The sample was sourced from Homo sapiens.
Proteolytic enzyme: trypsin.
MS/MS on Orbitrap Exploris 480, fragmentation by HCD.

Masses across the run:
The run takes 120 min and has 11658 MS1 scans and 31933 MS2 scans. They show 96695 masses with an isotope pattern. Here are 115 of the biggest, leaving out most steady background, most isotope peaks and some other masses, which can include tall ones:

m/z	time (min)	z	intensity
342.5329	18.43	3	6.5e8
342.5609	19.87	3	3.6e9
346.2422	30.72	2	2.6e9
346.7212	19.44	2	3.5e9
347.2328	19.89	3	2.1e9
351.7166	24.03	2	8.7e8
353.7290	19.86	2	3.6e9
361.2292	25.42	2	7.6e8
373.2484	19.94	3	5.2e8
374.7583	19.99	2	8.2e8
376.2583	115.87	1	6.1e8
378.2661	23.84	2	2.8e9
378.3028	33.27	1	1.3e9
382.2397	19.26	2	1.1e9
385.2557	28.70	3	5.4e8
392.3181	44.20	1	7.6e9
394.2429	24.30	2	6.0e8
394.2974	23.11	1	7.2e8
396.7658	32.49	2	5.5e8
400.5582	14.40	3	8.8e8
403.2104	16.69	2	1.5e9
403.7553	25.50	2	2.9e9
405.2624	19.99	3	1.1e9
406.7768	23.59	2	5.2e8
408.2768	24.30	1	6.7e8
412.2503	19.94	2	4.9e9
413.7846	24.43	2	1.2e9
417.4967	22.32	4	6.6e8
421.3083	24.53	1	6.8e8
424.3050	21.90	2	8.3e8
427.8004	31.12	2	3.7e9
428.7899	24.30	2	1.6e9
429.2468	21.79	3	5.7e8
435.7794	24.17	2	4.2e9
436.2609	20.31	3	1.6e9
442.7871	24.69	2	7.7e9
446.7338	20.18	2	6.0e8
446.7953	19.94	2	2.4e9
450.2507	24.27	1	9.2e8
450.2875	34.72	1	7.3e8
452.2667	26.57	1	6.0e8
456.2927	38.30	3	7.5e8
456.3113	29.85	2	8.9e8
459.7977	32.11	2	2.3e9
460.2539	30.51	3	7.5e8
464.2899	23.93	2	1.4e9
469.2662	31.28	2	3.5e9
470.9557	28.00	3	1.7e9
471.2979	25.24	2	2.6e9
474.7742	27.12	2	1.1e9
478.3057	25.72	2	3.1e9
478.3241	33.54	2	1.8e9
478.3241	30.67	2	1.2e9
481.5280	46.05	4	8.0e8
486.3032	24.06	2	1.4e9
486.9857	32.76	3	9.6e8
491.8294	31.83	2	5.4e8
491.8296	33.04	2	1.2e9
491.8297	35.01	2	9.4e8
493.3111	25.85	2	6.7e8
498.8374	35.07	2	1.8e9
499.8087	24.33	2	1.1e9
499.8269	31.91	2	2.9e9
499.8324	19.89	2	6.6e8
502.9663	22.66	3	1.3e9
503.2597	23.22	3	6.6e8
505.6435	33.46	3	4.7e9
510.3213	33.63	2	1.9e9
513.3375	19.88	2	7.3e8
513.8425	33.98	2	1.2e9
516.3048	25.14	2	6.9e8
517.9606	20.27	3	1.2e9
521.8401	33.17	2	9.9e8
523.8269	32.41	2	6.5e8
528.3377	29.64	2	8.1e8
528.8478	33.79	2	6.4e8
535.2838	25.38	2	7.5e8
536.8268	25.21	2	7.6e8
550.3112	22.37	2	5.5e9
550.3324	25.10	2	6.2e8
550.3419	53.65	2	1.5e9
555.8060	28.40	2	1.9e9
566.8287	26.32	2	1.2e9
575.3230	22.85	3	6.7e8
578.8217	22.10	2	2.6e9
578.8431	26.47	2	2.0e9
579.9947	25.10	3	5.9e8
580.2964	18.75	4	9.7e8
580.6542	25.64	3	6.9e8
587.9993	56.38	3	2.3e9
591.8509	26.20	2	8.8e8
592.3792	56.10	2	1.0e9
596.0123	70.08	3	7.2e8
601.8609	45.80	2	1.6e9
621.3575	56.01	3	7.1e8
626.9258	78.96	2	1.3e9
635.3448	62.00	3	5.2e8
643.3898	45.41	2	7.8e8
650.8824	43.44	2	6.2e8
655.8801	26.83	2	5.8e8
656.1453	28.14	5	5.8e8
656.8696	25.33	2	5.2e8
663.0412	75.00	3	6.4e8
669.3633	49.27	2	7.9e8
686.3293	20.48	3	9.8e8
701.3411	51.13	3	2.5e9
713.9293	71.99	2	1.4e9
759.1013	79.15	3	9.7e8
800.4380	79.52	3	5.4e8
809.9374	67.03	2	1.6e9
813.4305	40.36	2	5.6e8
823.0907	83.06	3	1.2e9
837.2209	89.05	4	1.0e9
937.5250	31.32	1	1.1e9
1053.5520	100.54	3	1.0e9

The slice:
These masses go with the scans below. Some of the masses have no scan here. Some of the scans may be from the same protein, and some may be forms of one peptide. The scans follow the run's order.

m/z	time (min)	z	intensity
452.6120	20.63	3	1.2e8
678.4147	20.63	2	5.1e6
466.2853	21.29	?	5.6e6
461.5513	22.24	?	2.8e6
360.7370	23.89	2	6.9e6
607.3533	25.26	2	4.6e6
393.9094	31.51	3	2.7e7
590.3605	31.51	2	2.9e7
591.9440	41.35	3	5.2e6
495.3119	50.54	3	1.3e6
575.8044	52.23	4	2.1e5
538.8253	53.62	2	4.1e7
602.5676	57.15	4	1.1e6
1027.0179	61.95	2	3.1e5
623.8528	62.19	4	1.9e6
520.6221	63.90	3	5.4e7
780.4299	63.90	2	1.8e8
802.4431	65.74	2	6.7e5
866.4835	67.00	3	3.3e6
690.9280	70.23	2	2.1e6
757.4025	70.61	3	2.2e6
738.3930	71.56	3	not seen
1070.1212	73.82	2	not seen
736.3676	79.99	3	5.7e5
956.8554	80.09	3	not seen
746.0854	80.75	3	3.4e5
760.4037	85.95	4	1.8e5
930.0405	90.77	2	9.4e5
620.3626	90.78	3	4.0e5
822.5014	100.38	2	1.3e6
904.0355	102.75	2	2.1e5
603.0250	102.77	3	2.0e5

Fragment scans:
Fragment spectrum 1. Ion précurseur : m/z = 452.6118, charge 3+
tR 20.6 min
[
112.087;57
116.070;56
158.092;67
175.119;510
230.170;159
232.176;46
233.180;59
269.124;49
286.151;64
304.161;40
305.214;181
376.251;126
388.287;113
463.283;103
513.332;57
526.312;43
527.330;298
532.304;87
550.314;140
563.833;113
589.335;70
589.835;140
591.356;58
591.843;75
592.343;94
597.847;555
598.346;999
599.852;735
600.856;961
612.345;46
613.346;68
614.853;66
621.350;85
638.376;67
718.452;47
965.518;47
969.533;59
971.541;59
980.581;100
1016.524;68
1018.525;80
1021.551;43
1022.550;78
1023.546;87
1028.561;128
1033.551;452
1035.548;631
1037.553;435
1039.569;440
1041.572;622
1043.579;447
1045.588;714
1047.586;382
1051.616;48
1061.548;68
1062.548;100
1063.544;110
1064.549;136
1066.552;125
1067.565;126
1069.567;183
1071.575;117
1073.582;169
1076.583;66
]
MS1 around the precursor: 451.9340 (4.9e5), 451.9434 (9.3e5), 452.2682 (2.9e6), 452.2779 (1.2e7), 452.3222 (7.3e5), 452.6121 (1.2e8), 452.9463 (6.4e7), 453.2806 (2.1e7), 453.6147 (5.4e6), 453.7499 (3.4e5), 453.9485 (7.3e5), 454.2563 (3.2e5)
Proposed peptide: [TMTpro]-ASSAK[TMTpro]QR (prob. 90%)
What each peak is:
- y1, 175.119
- b5²⁺, 527.330
- whole tag, 305.214
- b3, 550.314
- b1, 376.251
- b2, 463.283
- y6, 980.581
- b3-H2O, 532.304
- b4, 621.350
- y1-NH3, 158.092
- y2-NH3, 286.151
- b6²⁺, 591.356
- Imm-R-NH3, 112.087
- y3-NH3, 718.452

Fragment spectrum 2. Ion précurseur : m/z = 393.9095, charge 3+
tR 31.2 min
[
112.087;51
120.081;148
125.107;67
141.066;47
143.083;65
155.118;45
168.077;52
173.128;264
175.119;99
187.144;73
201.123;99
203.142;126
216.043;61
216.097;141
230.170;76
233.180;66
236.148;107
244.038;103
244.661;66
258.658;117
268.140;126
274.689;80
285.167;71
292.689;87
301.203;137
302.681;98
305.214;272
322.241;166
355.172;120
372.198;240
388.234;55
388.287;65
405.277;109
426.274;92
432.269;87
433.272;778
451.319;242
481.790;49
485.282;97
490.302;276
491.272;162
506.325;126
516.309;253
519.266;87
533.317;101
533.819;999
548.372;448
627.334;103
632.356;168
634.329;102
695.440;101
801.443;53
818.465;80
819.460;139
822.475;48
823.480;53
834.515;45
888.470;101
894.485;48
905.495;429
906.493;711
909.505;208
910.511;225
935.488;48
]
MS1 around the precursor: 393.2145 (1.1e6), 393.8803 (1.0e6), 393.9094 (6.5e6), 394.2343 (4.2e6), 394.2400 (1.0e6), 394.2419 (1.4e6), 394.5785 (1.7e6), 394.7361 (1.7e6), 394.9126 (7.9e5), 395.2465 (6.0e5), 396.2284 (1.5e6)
Proposed peptide: LSQRFPK[TMTpro] (prob. 99%)
What each peak is:
- y6²⁺, 533.819
- y2, 548.372
- y5²⁺, 490.302
- whole tag, 305.214
- a2, 173.128
- y1, 451.319
- internal SQR, 372.198
- b5, 632.356
- Imm-F, 120.081
- y3, 695.440
- b2, 201.123
- b4, 485.282
- y4²⁺, 426.274
- internal SQRF, 519.266
- y2²⁺, 274.689
- prec-NH3³⁺, 388.234
- Imm-R-NH3, 112.087
- y5-NH3²⁺, 481.790
- y4-NH3, 834.515

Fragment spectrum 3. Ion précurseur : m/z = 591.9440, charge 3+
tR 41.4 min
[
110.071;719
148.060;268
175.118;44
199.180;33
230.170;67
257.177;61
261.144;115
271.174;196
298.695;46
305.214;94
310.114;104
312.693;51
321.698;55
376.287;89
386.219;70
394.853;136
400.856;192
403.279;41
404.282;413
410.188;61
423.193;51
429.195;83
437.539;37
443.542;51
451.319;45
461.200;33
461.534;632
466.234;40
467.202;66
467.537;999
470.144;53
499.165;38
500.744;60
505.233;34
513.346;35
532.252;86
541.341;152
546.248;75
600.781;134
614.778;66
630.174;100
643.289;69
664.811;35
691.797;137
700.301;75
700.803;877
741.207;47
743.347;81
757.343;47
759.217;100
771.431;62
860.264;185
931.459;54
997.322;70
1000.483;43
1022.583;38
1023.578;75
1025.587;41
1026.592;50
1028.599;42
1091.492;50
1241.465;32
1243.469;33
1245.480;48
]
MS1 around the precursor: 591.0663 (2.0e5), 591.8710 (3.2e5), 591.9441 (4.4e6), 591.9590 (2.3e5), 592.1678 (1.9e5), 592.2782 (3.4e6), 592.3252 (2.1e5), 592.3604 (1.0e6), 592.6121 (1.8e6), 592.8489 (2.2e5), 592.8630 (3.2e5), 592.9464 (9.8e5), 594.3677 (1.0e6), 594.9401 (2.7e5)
Proposed peptide: [TMTpro]-VHTEC[Carbamidomethyl]C[Carbamidomethyl]HGDLLE (prob. 99%)
What each peak is:
- b9²⁺, 700.803
- Imm-H, 110.071
- b1, 404.282
- y1, 148.060
- b2²⁺, 271.174
- b2, 541.341
- b9-H2O²⁺, 691.797
- y2, 261.144
- internal HGD, 310.114
- whole tag, 305.214
- a1, 376.287
- b6²⁺, 546.248
- b4²⁺, 386.219
- b8²⁺, 643.289
- b7²⁺, 614.778
- b4, 771.431
- b3²⁺, 321.698
- b5, 931.459
- internal C[Carbamidomethyl]HGD, 470.144
- b3-H2O²⁺, 312.693
- b6, 1091.492
- b10²⁺, 757.343
- b5²⁺, 466.234
- a2, 513.346

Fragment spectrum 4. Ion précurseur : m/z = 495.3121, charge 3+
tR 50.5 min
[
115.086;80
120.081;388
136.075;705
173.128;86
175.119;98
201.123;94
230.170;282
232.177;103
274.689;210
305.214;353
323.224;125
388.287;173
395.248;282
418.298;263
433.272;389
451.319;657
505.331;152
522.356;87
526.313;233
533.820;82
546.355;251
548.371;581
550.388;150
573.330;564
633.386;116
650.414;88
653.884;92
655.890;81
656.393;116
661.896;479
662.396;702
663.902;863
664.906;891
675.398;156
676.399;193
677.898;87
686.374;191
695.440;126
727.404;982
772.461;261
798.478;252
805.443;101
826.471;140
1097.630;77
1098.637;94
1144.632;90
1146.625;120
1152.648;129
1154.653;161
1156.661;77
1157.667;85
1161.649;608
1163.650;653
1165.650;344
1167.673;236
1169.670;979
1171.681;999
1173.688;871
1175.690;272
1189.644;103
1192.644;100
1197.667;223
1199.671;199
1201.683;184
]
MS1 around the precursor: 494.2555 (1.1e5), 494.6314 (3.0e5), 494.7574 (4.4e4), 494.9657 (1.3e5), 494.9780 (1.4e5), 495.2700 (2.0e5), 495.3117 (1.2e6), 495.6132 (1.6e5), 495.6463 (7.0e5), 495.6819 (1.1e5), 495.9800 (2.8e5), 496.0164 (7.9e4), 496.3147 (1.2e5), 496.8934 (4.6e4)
Against scan 2, the neutral mass is about 304.21 Da heavier. The peaks in common include scan 2's y1, y2, y2²⁺, y3 and y6²⁺. Moved by the same mass: scan 2's b2 to 505.331.
Proposed peptide: [TMTpro]-LSQRFPK[TMTpro] (prob. 98%)
What each peak is:
- y1, 451.319
- y2, 548.371
- Imm-F, 120.081
- whole tag, 305.214
- b4²⁺, 395.248
- b1, 418.298
- b4-NH3, 772.461
- y2²⁺, 274.689
- b2, 505.331
- y3, 695.440
- b3, 633.386
- y6²⁺, 533.820

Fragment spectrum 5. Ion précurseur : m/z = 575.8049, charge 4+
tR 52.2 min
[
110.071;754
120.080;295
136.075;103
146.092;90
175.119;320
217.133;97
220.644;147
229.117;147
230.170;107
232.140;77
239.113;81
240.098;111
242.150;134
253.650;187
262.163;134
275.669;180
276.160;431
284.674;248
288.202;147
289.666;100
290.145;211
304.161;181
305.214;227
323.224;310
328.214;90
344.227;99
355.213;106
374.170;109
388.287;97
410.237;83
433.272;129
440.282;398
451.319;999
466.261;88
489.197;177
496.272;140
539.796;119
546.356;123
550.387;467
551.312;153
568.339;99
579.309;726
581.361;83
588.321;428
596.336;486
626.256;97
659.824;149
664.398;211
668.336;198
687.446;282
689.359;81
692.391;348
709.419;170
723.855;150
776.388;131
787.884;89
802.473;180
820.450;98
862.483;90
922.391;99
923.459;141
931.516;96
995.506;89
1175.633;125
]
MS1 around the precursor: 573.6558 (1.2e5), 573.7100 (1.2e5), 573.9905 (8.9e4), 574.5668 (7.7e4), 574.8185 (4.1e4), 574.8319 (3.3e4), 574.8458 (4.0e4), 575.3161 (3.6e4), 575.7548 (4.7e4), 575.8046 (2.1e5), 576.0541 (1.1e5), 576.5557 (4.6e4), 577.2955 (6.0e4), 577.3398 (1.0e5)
Proposed peptide: [TMTpro]-QYLQQC[Carbamidomethyl]PFEDHVK[TMTpro] (prob. 99%)
What each peak is:
- y1, 451.319
- Imm-H, 110.071
- b2-NH3, 579.309
- b2, 596.336
- y2, 550.387
- y7²⁺, 588.321
- b3-NH3, 692.391
- Imm-F, 120.080
- y3, 687.446
- whole tag, 305.214
- y8²⁺, 668.336
- y4, 802.473
- internal PFED, 489.197
- b3, 709.419
- y9-NH3²⁺, 723.855
- y8-NH3²⁺, 659.824
- internal LQ, 242.150
- b1, 433.272
- y7, 1175.633
- y6²⁺, 539.796
- internal PFE, 374.170
- Imm-Y, 136.075
- a2, 568.339
- y3²⁺, 344.227
- b4-NH3, 820.450
- internal PFEDH, 626.256
- y5, 931.516
- y10-NH3²⁺, 787.884
- y5²⁺, 466.261

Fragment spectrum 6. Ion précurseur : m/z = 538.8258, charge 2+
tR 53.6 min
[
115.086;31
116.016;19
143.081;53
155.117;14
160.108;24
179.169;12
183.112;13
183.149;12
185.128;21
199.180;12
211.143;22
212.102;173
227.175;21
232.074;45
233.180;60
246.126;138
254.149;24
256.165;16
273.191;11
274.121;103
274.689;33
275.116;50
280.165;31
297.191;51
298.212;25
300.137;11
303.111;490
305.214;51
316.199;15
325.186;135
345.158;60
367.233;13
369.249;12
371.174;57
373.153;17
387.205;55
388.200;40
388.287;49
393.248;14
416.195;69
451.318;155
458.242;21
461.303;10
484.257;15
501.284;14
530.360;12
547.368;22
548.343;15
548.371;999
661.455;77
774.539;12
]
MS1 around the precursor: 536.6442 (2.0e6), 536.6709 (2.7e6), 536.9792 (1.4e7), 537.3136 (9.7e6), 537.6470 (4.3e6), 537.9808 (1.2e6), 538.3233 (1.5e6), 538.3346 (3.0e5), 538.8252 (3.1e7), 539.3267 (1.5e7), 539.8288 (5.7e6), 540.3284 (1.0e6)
Proposed peptide: AAC[Carbamidomethyl]LLPK[TMTpro] (prob. 95%)
What each peak is:
- y2, 548.371
- b3, 303.111
- y1, 451.318
- internal C[Carbamidomethyl]L-CO, 246.126
- internal C[Carbamidomethyl]L, 274.121
- y3, 661.455
- b4, 416.195
- internal AC[Carbamidomethyl]L, 345.158
- internal C[Carbamidomethyl]LL, 387.205
- b2, 143.081
- whole tag, 305.214
- a3, 275.116
- internal AC[Carbamidomethyl], 232.074
- a4, 388.200
- a2, 115.086
- internal LP, 211.143
- internal LL, 227.175
- internal AC[Carbamidomethyl]LL, 458.242
- internal C[Carbamidomethyl]LLP, 484.257
- y4, 774.539
- internal LP-CO, 183.149
- y2-H2O, 530.360
- internal LL-CO, 199.180

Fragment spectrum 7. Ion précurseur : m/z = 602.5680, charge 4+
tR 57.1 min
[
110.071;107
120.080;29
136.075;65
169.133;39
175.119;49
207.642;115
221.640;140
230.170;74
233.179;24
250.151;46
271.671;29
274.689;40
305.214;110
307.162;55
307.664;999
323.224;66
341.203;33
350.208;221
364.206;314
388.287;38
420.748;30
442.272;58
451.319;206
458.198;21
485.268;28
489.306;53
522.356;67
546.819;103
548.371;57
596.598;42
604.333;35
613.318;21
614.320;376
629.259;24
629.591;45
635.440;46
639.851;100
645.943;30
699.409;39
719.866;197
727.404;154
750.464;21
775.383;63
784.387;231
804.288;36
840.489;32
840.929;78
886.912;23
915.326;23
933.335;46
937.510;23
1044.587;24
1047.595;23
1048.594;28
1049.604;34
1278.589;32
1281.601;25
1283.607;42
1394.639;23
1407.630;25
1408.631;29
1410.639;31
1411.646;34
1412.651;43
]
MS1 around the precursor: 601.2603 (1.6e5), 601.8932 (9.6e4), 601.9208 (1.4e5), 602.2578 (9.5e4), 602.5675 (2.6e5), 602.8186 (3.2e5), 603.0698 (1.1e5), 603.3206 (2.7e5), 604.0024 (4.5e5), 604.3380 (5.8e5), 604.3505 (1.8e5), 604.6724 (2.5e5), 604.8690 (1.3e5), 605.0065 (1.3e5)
Proposed peptide: [TMTpro]-HGDLLEC[Carbamidomethyl]ADDRADLAK[TMTpro] (prob. 99%)
What each peak is:
- b3²⁺, 307.664
- b3, 614.320
- b4²⁺, 364.206
- y11²⁺, 784.387
- y1, 451.319
- y10²⁺, 719.866
- b4, 727.404
- b1²⁺, 221.640
- whole tag, 305.214
- Imm-H, 110.071
- y7²⁺, 546.819
- y9²⁺, 639.851
- y12²⁺, 840.929
- y2, 522.356
- y11-H2O²⁺, 775.383
- b1, 442.272
- y6²⁺, 489.306
- b2²⁺, 250.151
- y3, 635.440
- b10-H2O, 1412.651
- a4, 699.409
- y8²⁺, 604.333
- b5, 840.489
- b5²⁺, 420.748
- b6²⁺, 485.268
- b13²⁺, 886.912
- y4, 750.464
- internal ADDR, 458.198

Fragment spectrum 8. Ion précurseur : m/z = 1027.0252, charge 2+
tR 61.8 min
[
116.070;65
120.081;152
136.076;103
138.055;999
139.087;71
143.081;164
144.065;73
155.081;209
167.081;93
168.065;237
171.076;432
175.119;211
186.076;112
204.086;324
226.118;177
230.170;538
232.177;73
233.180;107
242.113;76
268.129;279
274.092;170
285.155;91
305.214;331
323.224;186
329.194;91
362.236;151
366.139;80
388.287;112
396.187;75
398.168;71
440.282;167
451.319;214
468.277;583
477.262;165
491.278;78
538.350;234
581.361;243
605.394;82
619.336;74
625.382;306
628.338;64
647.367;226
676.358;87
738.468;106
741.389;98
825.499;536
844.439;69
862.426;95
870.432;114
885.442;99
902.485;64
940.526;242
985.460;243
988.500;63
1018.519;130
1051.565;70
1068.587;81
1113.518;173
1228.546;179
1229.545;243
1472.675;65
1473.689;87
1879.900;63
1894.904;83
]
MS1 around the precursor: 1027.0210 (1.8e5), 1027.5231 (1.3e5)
Proposed peptide: [TMTpro]-YIC[Carbamidomethyl]EN[Deamidated]QDSISSK[TMTpro] (prob. 99%)
What each peak is:
- b1, 468.277
- y5, 825.499
- whole tag, 305.214
- y3, 625.382
- b2, 581.361
- b5, 985.460
- b7+i, 1229.545
- y6, 940.526
- y2, 538.350
- y1, 451.319
- b7, 1228.546
- b6, 1113.518
- a1, 440.282
- b4, 870.432
- y4, 738.468
- Imm-Y, 136.076
- b3, 741.389
- y10+i, 1473.689
- y7, 1068.587
- y7-NH3, 1051.565
- y10, 1472.675

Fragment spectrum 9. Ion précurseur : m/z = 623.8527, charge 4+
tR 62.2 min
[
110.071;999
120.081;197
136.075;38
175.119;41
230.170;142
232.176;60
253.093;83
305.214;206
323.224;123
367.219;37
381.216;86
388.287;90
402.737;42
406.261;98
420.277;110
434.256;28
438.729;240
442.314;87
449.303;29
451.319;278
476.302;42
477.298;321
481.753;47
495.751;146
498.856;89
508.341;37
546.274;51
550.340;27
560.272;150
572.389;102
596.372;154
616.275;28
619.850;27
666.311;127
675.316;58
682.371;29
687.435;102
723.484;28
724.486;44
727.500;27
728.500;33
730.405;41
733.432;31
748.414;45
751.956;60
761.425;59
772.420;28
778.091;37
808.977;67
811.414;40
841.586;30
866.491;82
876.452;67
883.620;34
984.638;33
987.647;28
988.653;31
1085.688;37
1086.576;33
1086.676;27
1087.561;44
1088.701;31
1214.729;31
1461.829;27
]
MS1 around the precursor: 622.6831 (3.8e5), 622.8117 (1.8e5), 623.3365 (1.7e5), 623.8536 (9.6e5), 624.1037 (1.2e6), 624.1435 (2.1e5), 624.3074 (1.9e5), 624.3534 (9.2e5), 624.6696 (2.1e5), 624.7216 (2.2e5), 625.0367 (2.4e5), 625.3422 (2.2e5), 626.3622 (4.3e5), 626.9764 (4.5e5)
Proposed peptide: [TMTpro]-TAFHDNEETFLK[TMTpro]K[TMTpro] (prob. 99%)
What each peak is:
- Imm-H, 110.071
- b2, 477.298
- y1, 451.319
- b5²⁺, 438.729
- whole tag, 305.214
- Imm-F, 120.081
- a3, 596.372
- b7²⁺, 560.272
- b6²⁺, 495.751
- b9-H2O²⁺, 666.311
- y4²⁺, 572.389
- y6²⁺, 687.435
- b1, 406.261
- y3²⁺, 498.856
- y2²⁺, 442.314
- b4²⁺, 381.216
- internal HD, 253.093
- y9²⁺, 866.491
- b5, 876.452
- y8²⁺, 808.977
- y7²⁺, 751.956
- b4, 761.425
- b9²⁺, 675.316
- y2, 883.620
- a4, 733.432
- a2, 449.303
- b8-NH3²⁺, 616.275

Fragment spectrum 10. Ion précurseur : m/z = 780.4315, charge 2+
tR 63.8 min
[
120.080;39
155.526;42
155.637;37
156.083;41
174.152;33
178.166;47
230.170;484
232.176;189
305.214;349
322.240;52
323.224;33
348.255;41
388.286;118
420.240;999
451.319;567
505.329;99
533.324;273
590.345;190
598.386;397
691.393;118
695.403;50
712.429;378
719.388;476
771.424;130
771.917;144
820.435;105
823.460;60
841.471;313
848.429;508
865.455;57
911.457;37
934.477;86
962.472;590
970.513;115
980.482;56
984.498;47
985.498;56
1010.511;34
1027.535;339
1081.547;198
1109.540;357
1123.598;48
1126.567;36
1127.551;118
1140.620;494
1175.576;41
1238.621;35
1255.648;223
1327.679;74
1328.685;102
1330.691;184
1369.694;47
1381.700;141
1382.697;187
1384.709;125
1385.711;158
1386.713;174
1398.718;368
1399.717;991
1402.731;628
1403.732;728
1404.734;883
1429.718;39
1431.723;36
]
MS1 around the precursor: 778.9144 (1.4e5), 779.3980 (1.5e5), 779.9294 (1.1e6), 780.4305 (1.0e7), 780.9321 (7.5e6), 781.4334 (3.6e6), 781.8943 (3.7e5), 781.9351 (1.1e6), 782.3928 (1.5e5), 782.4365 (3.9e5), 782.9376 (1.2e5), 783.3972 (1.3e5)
Proposed peptide: [TMTpro]-DLGEENFK[TMTpro] (prob. 99%)
What each peak is:
- b1, 420.240
- b6, 962.472
- y1, 451.319
- b5, 848.429
- y7, 1140.620
- b4, 719.388
- y2, 598.386
- y3, 712.429
- b7, 1109.540
- whole tag, 305.214
- y6, 1027.535
- y4, 841.471
- b2, 533.324
- a7, 1081.547
- b3, 590.345
- prec-NH3²⁺, 771.917
- prec-H2O²⁺, 771.424
- a4, 691.393
- y5, 970.513
- a5, 820.435
- a2, 505.329
- a6, 934.477
- y4-H2O, 823.460
- y3-NH3, 695.403
- y7-NH3, 1123.598
- Imm-F, 120.080
- y6-NH3, 1010.511

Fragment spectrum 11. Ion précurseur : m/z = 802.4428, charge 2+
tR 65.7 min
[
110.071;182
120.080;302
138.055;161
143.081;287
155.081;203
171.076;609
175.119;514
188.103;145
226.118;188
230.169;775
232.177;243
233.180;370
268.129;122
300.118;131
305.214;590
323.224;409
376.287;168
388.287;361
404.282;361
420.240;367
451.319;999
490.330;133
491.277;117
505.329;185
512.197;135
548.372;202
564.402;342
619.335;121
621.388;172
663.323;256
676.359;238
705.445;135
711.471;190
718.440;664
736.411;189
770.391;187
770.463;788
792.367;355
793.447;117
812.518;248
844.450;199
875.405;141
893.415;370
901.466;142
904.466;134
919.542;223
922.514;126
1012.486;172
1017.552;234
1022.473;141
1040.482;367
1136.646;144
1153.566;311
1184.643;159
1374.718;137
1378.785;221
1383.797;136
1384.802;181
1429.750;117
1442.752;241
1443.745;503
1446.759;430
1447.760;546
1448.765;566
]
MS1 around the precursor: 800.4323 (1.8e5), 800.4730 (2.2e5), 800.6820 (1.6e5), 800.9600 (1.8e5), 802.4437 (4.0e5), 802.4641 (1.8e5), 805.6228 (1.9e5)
Proposed peptide: [TMTpro]-DNEETFLK[TMTpro] (prob. 99%)
What each peak is:
- y1, 451.319
- whole tag, 305.214
- b5, 893.415
- b1, 420.240
- b6, 1040.482
- b4, 792.367
- y2, 564.402
- b7, 1153.566
- Imm-F, 120.080
- b3, 663.323
- y4, 812.518
- y3, 711.471
- a6, 1012.486
- y7, 1184.643
- b6-H2O, 1022.473
- b5-H2O, 875.405

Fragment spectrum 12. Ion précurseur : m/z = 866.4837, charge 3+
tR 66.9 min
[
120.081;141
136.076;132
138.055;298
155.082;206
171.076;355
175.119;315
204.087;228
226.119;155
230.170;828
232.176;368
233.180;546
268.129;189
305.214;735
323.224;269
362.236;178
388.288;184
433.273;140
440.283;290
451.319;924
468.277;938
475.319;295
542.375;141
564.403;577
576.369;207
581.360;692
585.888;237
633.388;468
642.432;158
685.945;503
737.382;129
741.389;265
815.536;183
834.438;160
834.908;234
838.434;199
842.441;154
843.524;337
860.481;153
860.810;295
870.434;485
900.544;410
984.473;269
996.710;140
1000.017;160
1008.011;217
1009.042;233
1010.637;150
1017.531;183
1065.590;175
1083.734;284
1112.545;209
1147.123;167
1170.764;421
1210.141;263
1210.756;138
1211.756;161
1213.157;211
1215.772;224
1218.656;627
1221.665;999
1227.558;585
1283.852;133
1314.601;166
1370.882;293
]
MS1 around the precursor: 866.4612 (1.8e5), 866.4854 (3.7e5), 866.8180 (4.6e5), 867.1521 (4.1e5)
Against scan 8, this peptide measures about 544.39 Da heavier. Recurring here: scan 8's b1, b2, b3, b4 and y1.
Proposed peptide: [TMTpro]-YIC[Carbamidomethyl]ENQDSISSK[TMTpro]LK[TMTpro] (prob. 99%)
What each peak is:
- b1, 468.277
- y1, 451.319
- whole tag, 305.214
- b2, 581.360
- b7, 1227.558
- y2, 564.403
- y7²⁺, 685.945
- b4, 870.434
- y5, 1170.764
- prec-NH3³⁺, 860.810
- y7, 1370.882
- a1, 440.283
- y4, 1083.734
- b5, 984.473
- b3, 741.389
- y5²⁺, 585.888
- y12²⁺, 1009.042
- b6, 1112.545
- b12²⁺, 1017.531
- y13²⁺, 1065.590
- b8, 1314.601
- y6²⁺, 642.432
- a4, 842.441
- prec-H2O³⁺, 860.481
- y4²⁺, 542.375
- y3, 996.710
- y6, 1283.852
- Imm-Y, 136.076

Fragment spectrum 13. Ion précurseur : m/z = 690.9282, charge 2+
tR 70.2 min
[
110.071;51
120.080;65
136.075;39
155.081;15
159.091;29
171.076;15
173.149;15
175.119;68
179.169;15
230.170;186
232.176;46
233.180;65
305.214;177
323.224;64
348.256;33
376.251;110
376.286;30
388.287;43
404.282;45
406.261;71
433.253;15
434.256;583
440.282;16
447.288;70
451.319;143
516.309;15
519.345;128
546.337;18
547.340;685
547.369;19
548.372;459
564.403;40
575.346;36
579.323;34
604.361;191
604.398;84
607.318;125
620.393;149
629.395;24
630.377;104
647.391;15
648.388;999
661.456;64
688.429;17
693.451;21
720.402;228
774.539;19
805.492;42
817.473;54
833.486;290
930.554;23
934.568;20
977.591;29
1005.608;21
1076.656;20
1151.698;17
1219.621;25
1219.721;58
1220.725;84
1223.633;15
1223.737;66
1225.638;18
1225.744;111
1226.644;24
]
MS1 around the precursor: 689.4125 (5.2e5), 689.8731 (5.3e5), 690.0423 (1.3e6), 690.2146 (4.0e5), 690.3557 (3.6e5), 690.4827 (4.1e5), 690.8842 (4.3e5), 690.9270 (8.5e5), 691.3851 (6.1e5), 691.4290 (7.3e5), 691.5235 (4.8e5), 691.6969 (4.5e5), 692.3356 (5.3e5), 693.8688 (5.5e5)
Against scan 6, this peptide measures about 304.20 Da heavier. Shared peaks include that scan's y1, y2, y3 and y4. Shifted by that mass: scan 6's b2 to 447.288, b3 to 607.318, b4 to 720.402.
Proposed peptide: [TMTpro]-AAC[Carbamidomethyl]LLPK[TMTpro] (prob. 99%)
What each peak is:
- y2, 548.372
- b5, 833.486
- b4, 720.402
- whole tag, 305.214
- y1, 451.319
- b3, 607.318
- b1, 376.251
- b2, 447.288
- y3, 661.456
- a5, 805.492
- a3, 579.323
- a1, 348.256
- y6, 1005.608
- y5, 934.568
- y4, 774.539

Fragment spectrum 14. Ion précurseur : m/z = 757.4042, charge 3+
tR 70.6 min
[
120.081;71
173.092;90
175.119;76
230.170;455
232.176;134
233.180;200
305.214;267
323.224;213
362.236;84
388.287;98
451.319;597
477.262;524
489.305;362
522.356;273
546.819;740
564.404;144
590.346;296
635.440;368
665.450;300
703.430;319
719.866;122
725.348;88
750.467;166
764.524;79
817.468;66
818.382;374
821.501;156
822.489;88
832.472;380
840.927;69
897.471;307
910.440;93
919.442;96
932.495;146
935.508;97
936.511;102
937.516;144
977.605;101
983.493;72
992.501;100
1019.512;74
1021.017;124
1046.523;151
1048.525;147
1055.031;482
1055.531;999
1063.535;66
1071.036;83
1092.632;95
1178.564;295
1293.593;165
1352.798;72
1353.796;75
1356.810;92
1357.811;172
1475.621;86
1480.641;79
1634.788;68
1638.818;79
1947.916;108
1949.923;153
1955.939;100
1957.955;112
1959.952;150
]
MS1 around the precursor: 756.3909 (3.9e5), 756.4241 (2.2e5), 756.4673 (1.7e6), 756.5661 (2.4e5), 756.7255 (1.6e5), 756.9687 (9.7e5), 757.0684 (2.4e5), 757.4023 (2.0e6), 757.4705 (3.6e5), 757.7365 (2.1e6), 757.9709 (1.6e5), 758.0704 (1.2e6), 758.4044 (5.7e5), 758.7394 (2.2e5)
Compared with scan 7, the neutral mass is about 137.05 Da lighter. The peaks in common include that scan's y1, y2, y3, y4, y6²⁺, y7²⁺, y10²⁺ and y12²⁺. Moved by the same mass, divided by the ion's charge: scan 7's b3 to 477.262 (b2 here), b4 to 590.346 (b3 here), b5 to 703.430 (b4 here), b13²⁺ to 818.382 (b12²⁺ here).
Proposed peptide: [TMTpro]-GDLLEC[Carbamidomethyl]ADDRADLAK[TMTpro] (prob. 99%)
What each peak is:
- y7²⁺, 546.819
- y1, 451.319
- b2, 477.262
- b5, 832.472
- b12²⁺, 818.382
- y3, 635.440
- y6²⁺, 489.305
- b4, 703.430
- y13²⁺, 897.471
- b3, 590.346
- b8, 1178.564
- y2, 522.356
- whole tag, 305.214
- y4, 750.467
- b9, 1293.593
- y5, 821.501
- y10²⁺, 719.866
- y6, 977.605
- b6, 992.501
- y7, 1092.632
- b14²⁺, 910.440
- b10²⁺, 725.348
- b1, 362.236
- y12²⁺, 840.927
- b7, 1063.535

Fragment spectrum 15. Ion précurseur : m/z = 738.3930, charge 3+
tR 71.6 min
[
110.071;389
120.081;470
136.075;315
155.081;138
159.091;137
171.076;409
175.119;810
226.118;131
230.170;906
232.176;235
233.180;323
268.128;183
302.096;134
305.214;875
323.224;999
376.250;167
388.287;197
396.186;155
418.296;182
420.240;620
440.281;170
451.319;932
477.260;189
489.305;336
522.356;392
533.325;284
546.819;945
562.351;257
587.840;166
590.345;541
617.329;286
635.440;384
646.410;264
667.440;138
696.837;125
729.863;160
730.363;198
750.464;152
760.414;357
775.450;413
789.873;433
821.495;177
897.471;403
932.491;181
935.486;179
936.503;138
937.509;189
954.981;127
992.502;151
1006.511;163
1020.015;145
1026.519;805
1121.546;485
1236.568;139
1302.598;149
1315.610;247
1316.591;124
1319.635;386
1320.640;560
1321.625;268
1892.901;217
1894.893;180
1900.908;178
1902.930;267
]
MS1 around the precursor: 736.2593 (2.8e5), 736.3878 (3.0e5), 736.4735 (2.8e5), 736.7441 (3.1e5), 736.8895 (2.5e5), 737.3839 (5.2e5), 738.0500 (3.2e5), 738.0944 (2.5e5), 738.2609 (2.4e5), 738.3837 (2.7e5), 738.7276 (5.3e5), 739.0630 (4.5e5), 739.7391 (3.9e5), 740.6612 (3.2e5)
Against scan 14, the neutral mass is about 57.03 Da lighter. Shared peaks include scan 14's y1, y2, y3, y4, y5, y6²⁺, y7²⁺ and y13²⁺. Moved by the same mass: scan 14's b3 to 533.325 (b2 here), b4 to 646.410 (b3 here), b5 to 775.450 (b4 here), b6 to 935.486 (b5 here), b7 to 1006.511 (b6 here).
Proposed peptide: [TMTpro]-DLLEC[Carbamidomethyl]ADDRADLAK[TMTpro] (prob. 99%)
What each peak is:
- y7²⁺, 546.819
- y1, 451.319
- whole tag, 305.214
- b1, 420.240
- b7, 1121.546
- b11²⁺, 789.873
- b4, 775.450
- y13²⁺, 897.471
- y2, 522.356
- y3, 635.440
- y6²⁺, 489.305
- b2, 533.325
- b3, 646.410
- b5, 935.486
- y5, 821.495
- b6, 1006.511
- y4, 750.464
- b8, 1236.568
- internal ADD, 302.096
- b9²⁺, 696.837

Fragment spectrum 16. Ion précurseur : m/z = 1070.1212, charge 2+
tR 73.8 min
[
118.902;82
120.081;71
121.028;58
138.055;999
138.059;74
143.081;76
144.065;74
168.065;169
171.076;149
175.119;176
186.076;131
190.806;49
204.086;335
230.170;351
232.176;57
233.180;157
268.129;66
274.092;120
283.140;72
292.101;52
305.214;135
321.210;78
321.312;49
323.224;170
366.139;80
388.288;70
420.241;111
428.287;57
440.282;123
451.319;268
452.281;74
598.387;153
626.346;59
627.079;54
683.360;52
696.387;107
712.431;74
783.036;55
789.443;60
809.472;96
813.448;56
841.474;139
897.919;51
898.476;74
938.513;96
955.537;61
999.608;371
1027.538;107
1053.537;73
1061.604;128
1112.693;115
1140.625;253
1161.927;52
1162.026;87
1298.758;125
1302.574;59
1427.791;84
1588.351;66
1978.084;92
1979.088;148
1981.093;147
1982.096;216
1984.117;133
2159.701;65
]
Compared with scan 10, the neutral mass is about 579.38 Da heavier. The peaks in common include that scan's y1, y2, y3, y4, y6 and y7. Moved by the same mass: scan 10's b1 to 999.608 (b3 here), b2 to 1112.693 (b4 here), b4 to 1298.758 (b6 here), b5 to 1427.791 (b7 here).
Proposed peptide: [TMTpro]-FK[TMTpro]DLGEENFK[TMTpro] (prob. 90%)
What each peak is:
- b3, 999.608
- y1, 451.319
- y7, 1140.625
- y2, 598.387
- y4, 841.474
- whole tag, 305.214
- prec-NH3²⁺, 1061.604
- b6, 1298.758
- b4, 1112.693
- y6, 1027.538
- b7, 1427.791
- b1, 452.281
- y3, 712.431
- Imm-F, 120.081

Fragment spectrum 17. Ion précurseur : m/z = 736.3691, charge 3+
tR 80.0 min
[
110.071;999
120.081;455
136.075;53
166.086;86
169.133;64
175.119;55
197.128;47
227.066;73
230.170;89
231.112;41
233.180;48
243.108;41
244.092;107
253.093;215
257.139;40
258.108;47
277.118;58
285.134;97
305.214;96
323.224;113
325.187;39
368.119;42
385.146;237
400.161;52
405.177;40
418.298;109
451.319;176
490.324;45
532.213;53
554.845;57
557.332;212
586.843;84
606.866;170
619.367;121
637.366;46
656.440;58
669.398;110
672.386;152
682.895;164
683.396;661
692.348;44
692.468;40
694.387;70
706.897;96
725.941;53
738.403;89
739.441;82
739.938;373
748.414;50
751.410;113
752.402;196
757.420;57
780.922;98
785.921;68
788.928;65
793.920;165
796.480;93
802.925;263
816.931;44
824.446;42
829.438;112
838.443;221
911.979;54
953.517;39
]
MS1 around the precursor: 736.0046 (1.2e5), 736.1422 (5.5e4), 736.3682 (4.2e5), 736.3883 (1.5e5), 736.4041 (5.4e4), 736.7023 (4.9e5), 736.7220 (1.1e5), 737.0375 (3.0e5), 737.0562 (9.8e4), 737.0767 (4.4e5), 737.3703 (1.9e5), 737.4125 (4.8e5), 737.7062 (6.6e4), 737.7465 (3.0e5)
Proposed peptide: [TMTpro]-LVRPEVDVMC[Carbamidomethyl]TAFHDN (prob. 99%)
What each peak is:
- Imm-H, 110.071
- Imm-F, 120.081
- b11²⁺, 802.925
- y3, 385.146
- b12²⁺, 838.443
- internal HD, 253.093
- b7²⁺, 557.332
- b10²⁺, 752.402
- b8²⁺, 606.866
- b11-H2O²⁺, 793.920
- b9²⁺, 672.386
- b12-H2O²⁺, 829.438
- b1, 418.298
- internal FH, 285.134
- whole tag, 305.214
- b3-NH3, 656.440
- b13²⁺, 911.979
- y4, 532.213
- internal FHD, 400.161
- y3-NH3, 368.119
- internal FH-CO, 257.139

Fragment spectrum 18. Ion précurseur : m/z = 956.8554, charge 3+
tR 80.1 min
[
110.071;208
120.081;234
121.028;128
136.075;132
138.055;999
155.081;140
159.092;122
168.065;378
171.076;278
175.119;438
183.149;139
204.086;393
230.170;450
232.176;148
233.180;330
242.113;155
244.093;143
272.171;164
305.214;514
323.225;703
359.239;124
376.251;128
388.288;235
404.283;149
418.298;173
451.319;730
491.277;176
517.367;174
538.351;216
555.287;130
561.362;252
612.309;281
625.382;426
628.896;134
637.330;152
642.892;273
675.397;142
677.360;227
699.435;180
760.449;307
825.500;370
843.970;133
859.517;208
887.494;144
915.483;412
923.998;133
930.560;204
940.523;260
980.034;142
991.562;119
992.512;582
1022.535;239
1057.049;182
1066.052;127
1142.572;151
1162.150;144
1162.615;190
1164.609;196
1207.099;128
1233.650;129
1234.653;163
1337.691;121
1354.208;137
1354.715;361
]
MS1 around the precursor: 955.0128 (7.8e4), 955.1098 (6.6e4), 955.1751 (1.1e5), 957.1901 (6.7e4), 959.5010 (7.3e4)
Proposed peptide: unknown

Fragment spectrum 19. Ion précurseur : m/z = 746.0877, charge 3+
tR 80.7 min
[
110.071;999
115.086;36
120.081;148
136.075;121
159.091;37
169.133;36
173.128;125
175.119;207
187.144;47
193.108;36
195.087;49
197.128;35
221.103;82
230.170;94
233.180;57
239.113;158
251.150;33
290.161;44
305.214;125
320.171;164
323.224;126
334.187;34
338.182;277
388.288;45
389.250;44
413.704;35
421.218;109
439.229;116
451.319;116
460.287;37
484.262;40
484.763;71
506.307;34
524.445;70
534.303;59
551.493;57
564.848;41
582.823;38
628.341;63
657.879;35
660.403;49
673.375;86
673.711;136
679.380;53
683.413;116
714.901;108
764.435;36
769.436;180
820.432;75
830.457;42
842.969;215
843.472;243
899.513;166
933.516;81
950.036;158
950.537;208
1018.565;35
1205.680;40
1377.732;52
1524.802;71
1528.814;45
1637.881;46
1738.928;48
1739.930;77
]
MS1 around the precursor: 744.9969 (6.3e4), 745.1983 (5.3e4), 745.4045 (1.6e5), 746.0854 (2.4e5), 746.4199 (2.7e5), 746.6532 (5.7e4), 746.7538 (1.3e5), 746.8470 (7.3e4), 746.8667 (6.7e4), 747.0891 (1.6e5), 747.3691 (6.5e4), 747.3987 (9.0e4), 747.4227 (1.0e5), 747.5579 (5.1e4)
Proposed peptide: SLHTLFGDK[TMTpro]LC[Carbamidomethyl]TVATLR (prob. 99%)
What each peak is:
- Imm-H, 110.071
- b3, 338.182
- y12²⁺+i, 843.472
- y12²⁺, 842.969
- y14²⁺+i, 950.537
- y1, 175.119
- y11²⁺, 769.436
- y13²⁺, 899.513
- b3-H2O, 320.171
- y14²⁺, 950.036
- internal HT, 239.113
- Imm-F, 120.081
- whole tag, 305.214
- a2, 173.128
- y9²⁺, 683.413
- b4, 439.229
- b4-H2O, 421.218
- internal HT-H2O, 221.103
- y8, 933.516
- y7, 820.432
- b5-H2O, 534.303
- y15³⁺, 679.380
- y6, 660.403
- y3, 389.250
- y4, 460.287
- y15²⁺, 1018.565
- internal LH, 251.150

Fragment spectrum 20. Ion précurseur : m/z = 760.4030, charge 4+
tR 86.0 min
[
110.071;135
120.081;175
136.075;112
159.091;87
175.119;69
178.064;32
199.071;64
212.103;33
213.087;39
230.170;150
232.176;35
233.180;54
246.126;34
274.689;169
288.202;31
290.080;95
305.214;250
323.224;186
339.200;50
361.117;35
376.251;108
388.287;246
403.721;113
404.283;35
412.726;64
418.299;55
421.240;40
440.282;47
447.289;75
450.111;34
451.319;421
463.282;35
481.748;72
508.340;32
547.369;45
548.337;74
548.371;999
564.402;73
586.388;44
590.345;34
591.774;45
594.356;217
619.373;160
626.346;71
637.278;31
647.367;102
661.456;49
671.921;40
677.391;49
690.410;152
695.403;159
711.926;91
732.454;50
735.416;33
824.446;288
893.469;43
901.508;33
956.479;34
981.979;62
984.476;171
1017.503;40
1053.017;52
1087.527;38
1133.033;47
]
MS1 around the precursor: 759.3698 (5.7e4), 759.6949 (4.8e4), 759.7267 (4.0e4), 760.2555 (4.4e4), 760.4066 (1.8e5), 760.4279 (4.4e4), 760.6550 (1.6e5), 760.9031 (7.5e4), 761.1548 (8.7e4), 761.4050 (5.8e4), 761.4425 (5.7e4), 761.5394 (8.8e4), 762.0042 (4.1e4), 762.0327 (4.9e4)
Against scan 13, the neutral mass is about 1657.74 Da heavier. The peaks in common include scan 13's b1, b2, y1, y2 and y3.
Proposed peptide: [TMTpro]-AAFTEC[Carbamidomethyl]C[Carbamidomethyl]Q[Deamidated]AADK[TMTpro]AAC[Carbamidomethyl]LLPK[TMTpro] (prob. 98%)
What each peak is:
- y2, 548.371
- y1, 451.319
- b5, 824.446
- whole tag, 305.214
- b3, 594.356
- Imm-F, 120.081
- b6, 984.476
- y2²⁺, 274.689
- internal ADK[TMTpro], 619.373
- b4, 695.403
- internal AADK[TMTpro], 690.410
- b1, 376.251
- internal EC[Carbamidomethyl], 290.080
- b2, 447.289
- internal DK[TMTpro], 548.337
- b12²⁺, 981.979
- b14²⁺, 1053.017
- b4-H2O, 677.391
- y3, 661.456
- b15²⁺, 1133.033
- b13²⁺, 1017.503
- internal C[Carbamidomethyl]Q[Deamidated]A, 361.117
- internal EC[Carbamidomethyl]C[Carbamidomethyl], 450.111
- a6, 956.479
- internal K[TMTpro]AAC[Carbamidomethyl], 735.416

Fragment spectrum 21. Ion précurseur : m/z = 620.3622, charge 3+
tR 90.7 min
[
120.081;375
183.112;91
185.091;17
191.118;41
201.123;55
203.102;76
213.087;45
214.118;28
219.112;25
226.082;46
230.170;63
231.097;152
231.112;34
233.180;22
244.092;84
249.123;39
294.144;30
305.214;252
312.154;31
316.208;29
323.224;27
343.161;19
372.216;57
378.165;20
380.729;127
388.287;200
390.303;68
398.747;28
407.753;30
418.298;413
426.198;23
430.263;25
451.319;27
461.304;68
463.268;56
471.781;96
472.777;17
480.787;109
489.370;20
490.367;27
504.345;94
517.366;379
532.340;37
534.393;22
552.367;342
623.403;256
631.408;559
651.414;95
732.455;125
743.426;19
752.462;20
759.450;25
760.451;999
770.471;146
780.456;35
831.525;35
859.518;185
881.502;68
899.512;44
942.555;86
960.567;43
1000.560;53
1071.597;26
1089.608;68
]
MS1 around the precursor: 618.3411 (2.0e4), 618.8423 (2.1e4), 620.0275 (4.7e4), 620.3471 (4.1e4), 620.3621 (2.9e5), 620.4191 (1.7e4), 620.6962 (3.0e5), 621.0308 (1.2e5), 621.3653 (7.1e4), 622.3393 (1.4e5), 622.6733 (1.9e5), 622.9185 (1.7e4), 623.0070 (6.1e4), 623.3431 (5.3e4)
Proposed peptide: [TMTpro]-LVNEVTEFAK[TMTpro]T (prob. 99%)
What each peak is:
- b4, 760.451
- b3, 631.408
- b1, 418.298
- b2, 517.366
- Imm-F, 120.081
- y2, 552.367
- y3, 623.403
- whole tag, 305.214
- b5, 859.518
- internal TE, 231.097
- y4, 770.471
- a4, 732.455
- internal FAK[TMTpro], 651.414
- internal AK[TMTpro], 504.345
- internal VT-H2O, 183.112
- b6-H2O, 942.555
- internal NE, 244.092
- internal TE-CO, 203.102
- a1, 390.303
- b7, 1089.608
- y5-H2O, 881.502
- internal VT, 201.123
- y6, 1000.560
- internal NE-H2O, 226.082
- internal TE-H2O, 213.087
- y5, 899.512
- b6, 960.567
- internal FA-CO, 191.118
- internal EFAK[TMTpro], 780.456
- a5, 831.525
- internal VN, 214.118
- b7-H2O, 1071.597
- internal FA, 219.112
- y4-H2O, 752.462
- a2, 489.370
- internal TEF, 378.165
- internal VNE, 343.161
- b4-NH3, 743.426

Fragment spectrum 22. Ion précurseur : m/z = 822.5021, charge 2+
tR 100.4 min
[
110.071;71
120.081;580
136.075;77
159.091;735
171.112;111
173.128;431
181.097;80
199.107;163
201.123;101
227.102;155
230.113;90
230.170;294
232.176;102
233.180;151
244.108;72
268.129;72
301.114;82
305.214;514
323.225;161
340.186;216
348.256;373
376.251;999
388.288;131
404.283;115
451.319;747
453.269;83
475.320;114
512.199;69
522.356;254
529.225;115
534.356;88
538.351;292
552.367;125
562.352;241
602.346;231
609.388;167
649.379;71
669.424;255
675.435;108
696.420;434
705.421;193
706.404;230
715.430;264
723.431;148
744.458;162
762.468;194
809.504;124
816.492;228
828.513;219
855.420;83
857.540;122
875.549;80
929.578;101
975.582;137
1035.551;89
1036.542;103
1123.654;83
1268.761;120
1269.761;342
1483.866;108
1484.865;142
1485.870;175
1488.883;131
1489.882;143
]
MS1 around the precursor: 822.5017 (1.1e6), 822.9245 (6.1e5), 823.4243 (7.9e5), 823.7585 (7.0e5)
Proposed peptide: [TMTpro]-APELLFFAK[TMTpro] (prob. 99%)
What each peak is:
- b1, 376.251
- y1, 451.319
- Imm-F, 120.081
- whole tag, 305.214
- a1, 348.256
- b4, 715.430
- y3, 669.424
- y2, 522.356
- b3, 602.346
- y4, 816.492
- b5, 828.513
- internal PEL, 340.186
- b6, 975.582
- y8, 1268.761
- y5, 929.578
- internal PELL, 453.269

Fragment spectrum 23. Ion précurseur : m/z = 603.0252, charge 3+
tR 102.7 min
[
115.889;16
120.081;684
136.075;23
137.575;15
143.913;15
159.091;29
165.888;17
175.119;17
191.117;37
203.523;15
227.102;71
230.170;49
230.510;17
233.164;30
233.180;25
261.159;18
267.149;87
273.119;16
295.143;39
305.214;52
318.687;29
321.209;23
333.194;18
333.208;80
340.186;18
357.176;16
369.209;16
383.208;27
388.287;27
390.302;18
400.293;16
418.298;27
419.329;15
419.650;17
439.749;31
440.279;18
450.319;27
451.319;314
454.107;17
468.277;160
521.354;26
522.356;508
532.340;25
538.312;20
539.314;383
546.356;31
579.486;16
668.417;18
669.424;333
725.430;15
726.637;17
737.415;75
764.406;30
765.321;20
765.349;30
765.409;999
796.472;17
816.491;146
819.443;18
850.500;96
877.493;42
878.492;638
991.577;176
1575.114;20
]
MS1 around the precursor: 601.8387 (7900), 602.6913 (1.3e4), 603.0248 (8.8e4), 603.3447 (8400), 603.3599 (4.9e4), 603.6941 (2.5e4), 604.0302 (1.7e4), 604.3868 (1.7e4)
Relative to scan 22, this peptide measures about 163.06 Da heavier. The peaks in common include that scan's y1, y2, y3 and y4. Shifted by that mass: that scan's b1 to 539.314 (b2 here), b3 to 765.409 (b4 here), b4 to 878.492 (b5 here), b5 to 991.577 (b6 here).
Proposed peptide: [TMTpro]-YAPELLFFAK[TMTpro] (prob. 99%)
What each peak is:
- b4, 765.409
- Imm-F, 120.081
- b5, 878.492
- y2, 522.356
- b2, 539.314
- y3, 669.424
- y1, 451.319
- b6, 991.577
- b1, 468.277
- y4, 816.491
- a5, 850.500
- internal FF-CO, 267.149
- a4, 737.415
- internal PE, 227.102
- whole tag, 305.214
- internal FF, 295.143
- internal LF-CO, 233.164
- Imm-Y, 136.075
- internal LF, 261.159
- a1, 440.279
- internal PEL, 340.186

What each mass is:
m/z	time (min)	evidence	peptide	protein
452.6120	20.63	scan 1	[TMTpro]-ASSAK[TMTpro]QR	ALB
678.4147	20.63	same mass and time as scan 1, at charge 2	[TMTpro]-ASSAK[TMTpro]QR	ALB
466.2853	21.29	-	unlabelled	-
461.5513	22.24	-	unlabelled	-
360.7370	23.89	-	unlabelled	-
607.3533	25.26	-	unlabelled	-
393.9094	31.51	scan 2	LSQRFPK[TMTpro]	ALB
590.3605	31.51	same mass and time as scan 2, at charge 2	LSQRFPK[TMTpro]	ALB
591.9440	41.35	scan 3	[TMTpro]-VHTEC[Carbamidomethyl]C[Carbamidomethyl]HGDLLE	ALB
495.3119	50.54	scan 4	[TMTpro]-LSQRFPK[TMTpro]	ALB
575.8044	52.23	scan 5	[TMTpro]-QYLQQC[Carbamidomethyl]PFEDHVK[TMTpro]	ALB
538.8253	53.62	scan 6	AAC[Carbamidomethyl]LLPK[TMTpro]	ALB
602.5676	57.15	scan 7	[TMTpro]-HGDLLEC[Carbamidomethyl]ADDRADLAK[TMTpro]	ALB
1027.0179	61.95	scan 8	[TMTpro]-YIC[Carbamidomethyl]EN[Deamidated]QDSISSK[TMTpro]	ALB
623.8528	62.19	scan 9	[TMTpro]-TAFHDNEETFLK[TMTpro]K[TMTpro]	ALB
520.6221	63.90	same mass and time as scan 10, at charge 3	[TMTpro]-DLGEENFK[TMTpro]	ALB
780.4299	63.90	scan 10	[TMTpro]-DLGEENFK[TMTpro]	ALB
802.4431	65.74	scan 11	[TMTpro]-DNEETFLK[TMTpro]	ALB
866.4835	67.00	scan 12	[TMTpro]-YIC[Carbamidomethyl]ENQDSISSK[TMTpro]LK[TMTpro]	ALB
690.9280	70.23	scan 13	[TMTpro]-AAC[Carbamidomethyl]LLPK[TMTpro]	ALB
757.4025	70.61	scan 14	[TMTpro]-GDLLEC[Carbamidomethyl]ADDRADLAK[TMTpro]	ALB
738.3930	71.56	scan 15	[TMTpro]-DLLEC[Carbamidomethyl]ADDRADLAK[TMTpro]	ALB
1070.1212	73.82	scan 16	[TMTpro]-FK[TMTpro]DLGEENFK[TMTpro]	ALB
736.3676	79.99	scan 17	[TMTpro]-LVRPEVDVMC[Carbamidomethyl]TAFHDN	ALB
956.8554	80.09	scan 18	unlabelled	-
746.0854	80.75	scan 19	SLHTLFGDK[TMTpro]LC[Carbamidomethyl]TVATLR	ALB
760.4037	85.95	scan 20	[TMTpro]-AAFTEC[Carbamidomethyl]C[Carbamidomethyl]Q[Deamidated]AADK[TMTpro]AAC[Carbamidomethyl]LLPK[TMTpro]	ALB
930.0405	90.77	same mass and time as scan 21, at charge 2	[TMTpro]-LVNEVTEFAK[TMTpro]T	ALB
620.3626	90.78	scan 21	[TMTpro]-LVNEVTEFAK[TMTpro]T	ALB
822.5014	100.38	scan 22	[TMTpro]-APELLFFAK[TMTpro]	ALB
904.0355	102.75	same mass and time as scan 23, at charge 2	[TMTpro]-YAPELLFFAK[TMTpro]	ALB
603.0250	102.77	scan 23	[TMTpro]-YAPELLFFAK[TMTpro]	ALB

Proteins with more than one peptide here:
- Scans 1, 2, 3, 4, 5, 6, 7, 8, 9, 10, 11, 12, 13, 14, 15, 16, 17, 19, 20, 21, 22 and 23: 20 peptides of Albumin (ALB, P02768). These scans cover residues 35-44, 53-76, 89-105, 139-161, 174-183, 187-205, 215-221, 243-249 and 265-300 of its 609 residues.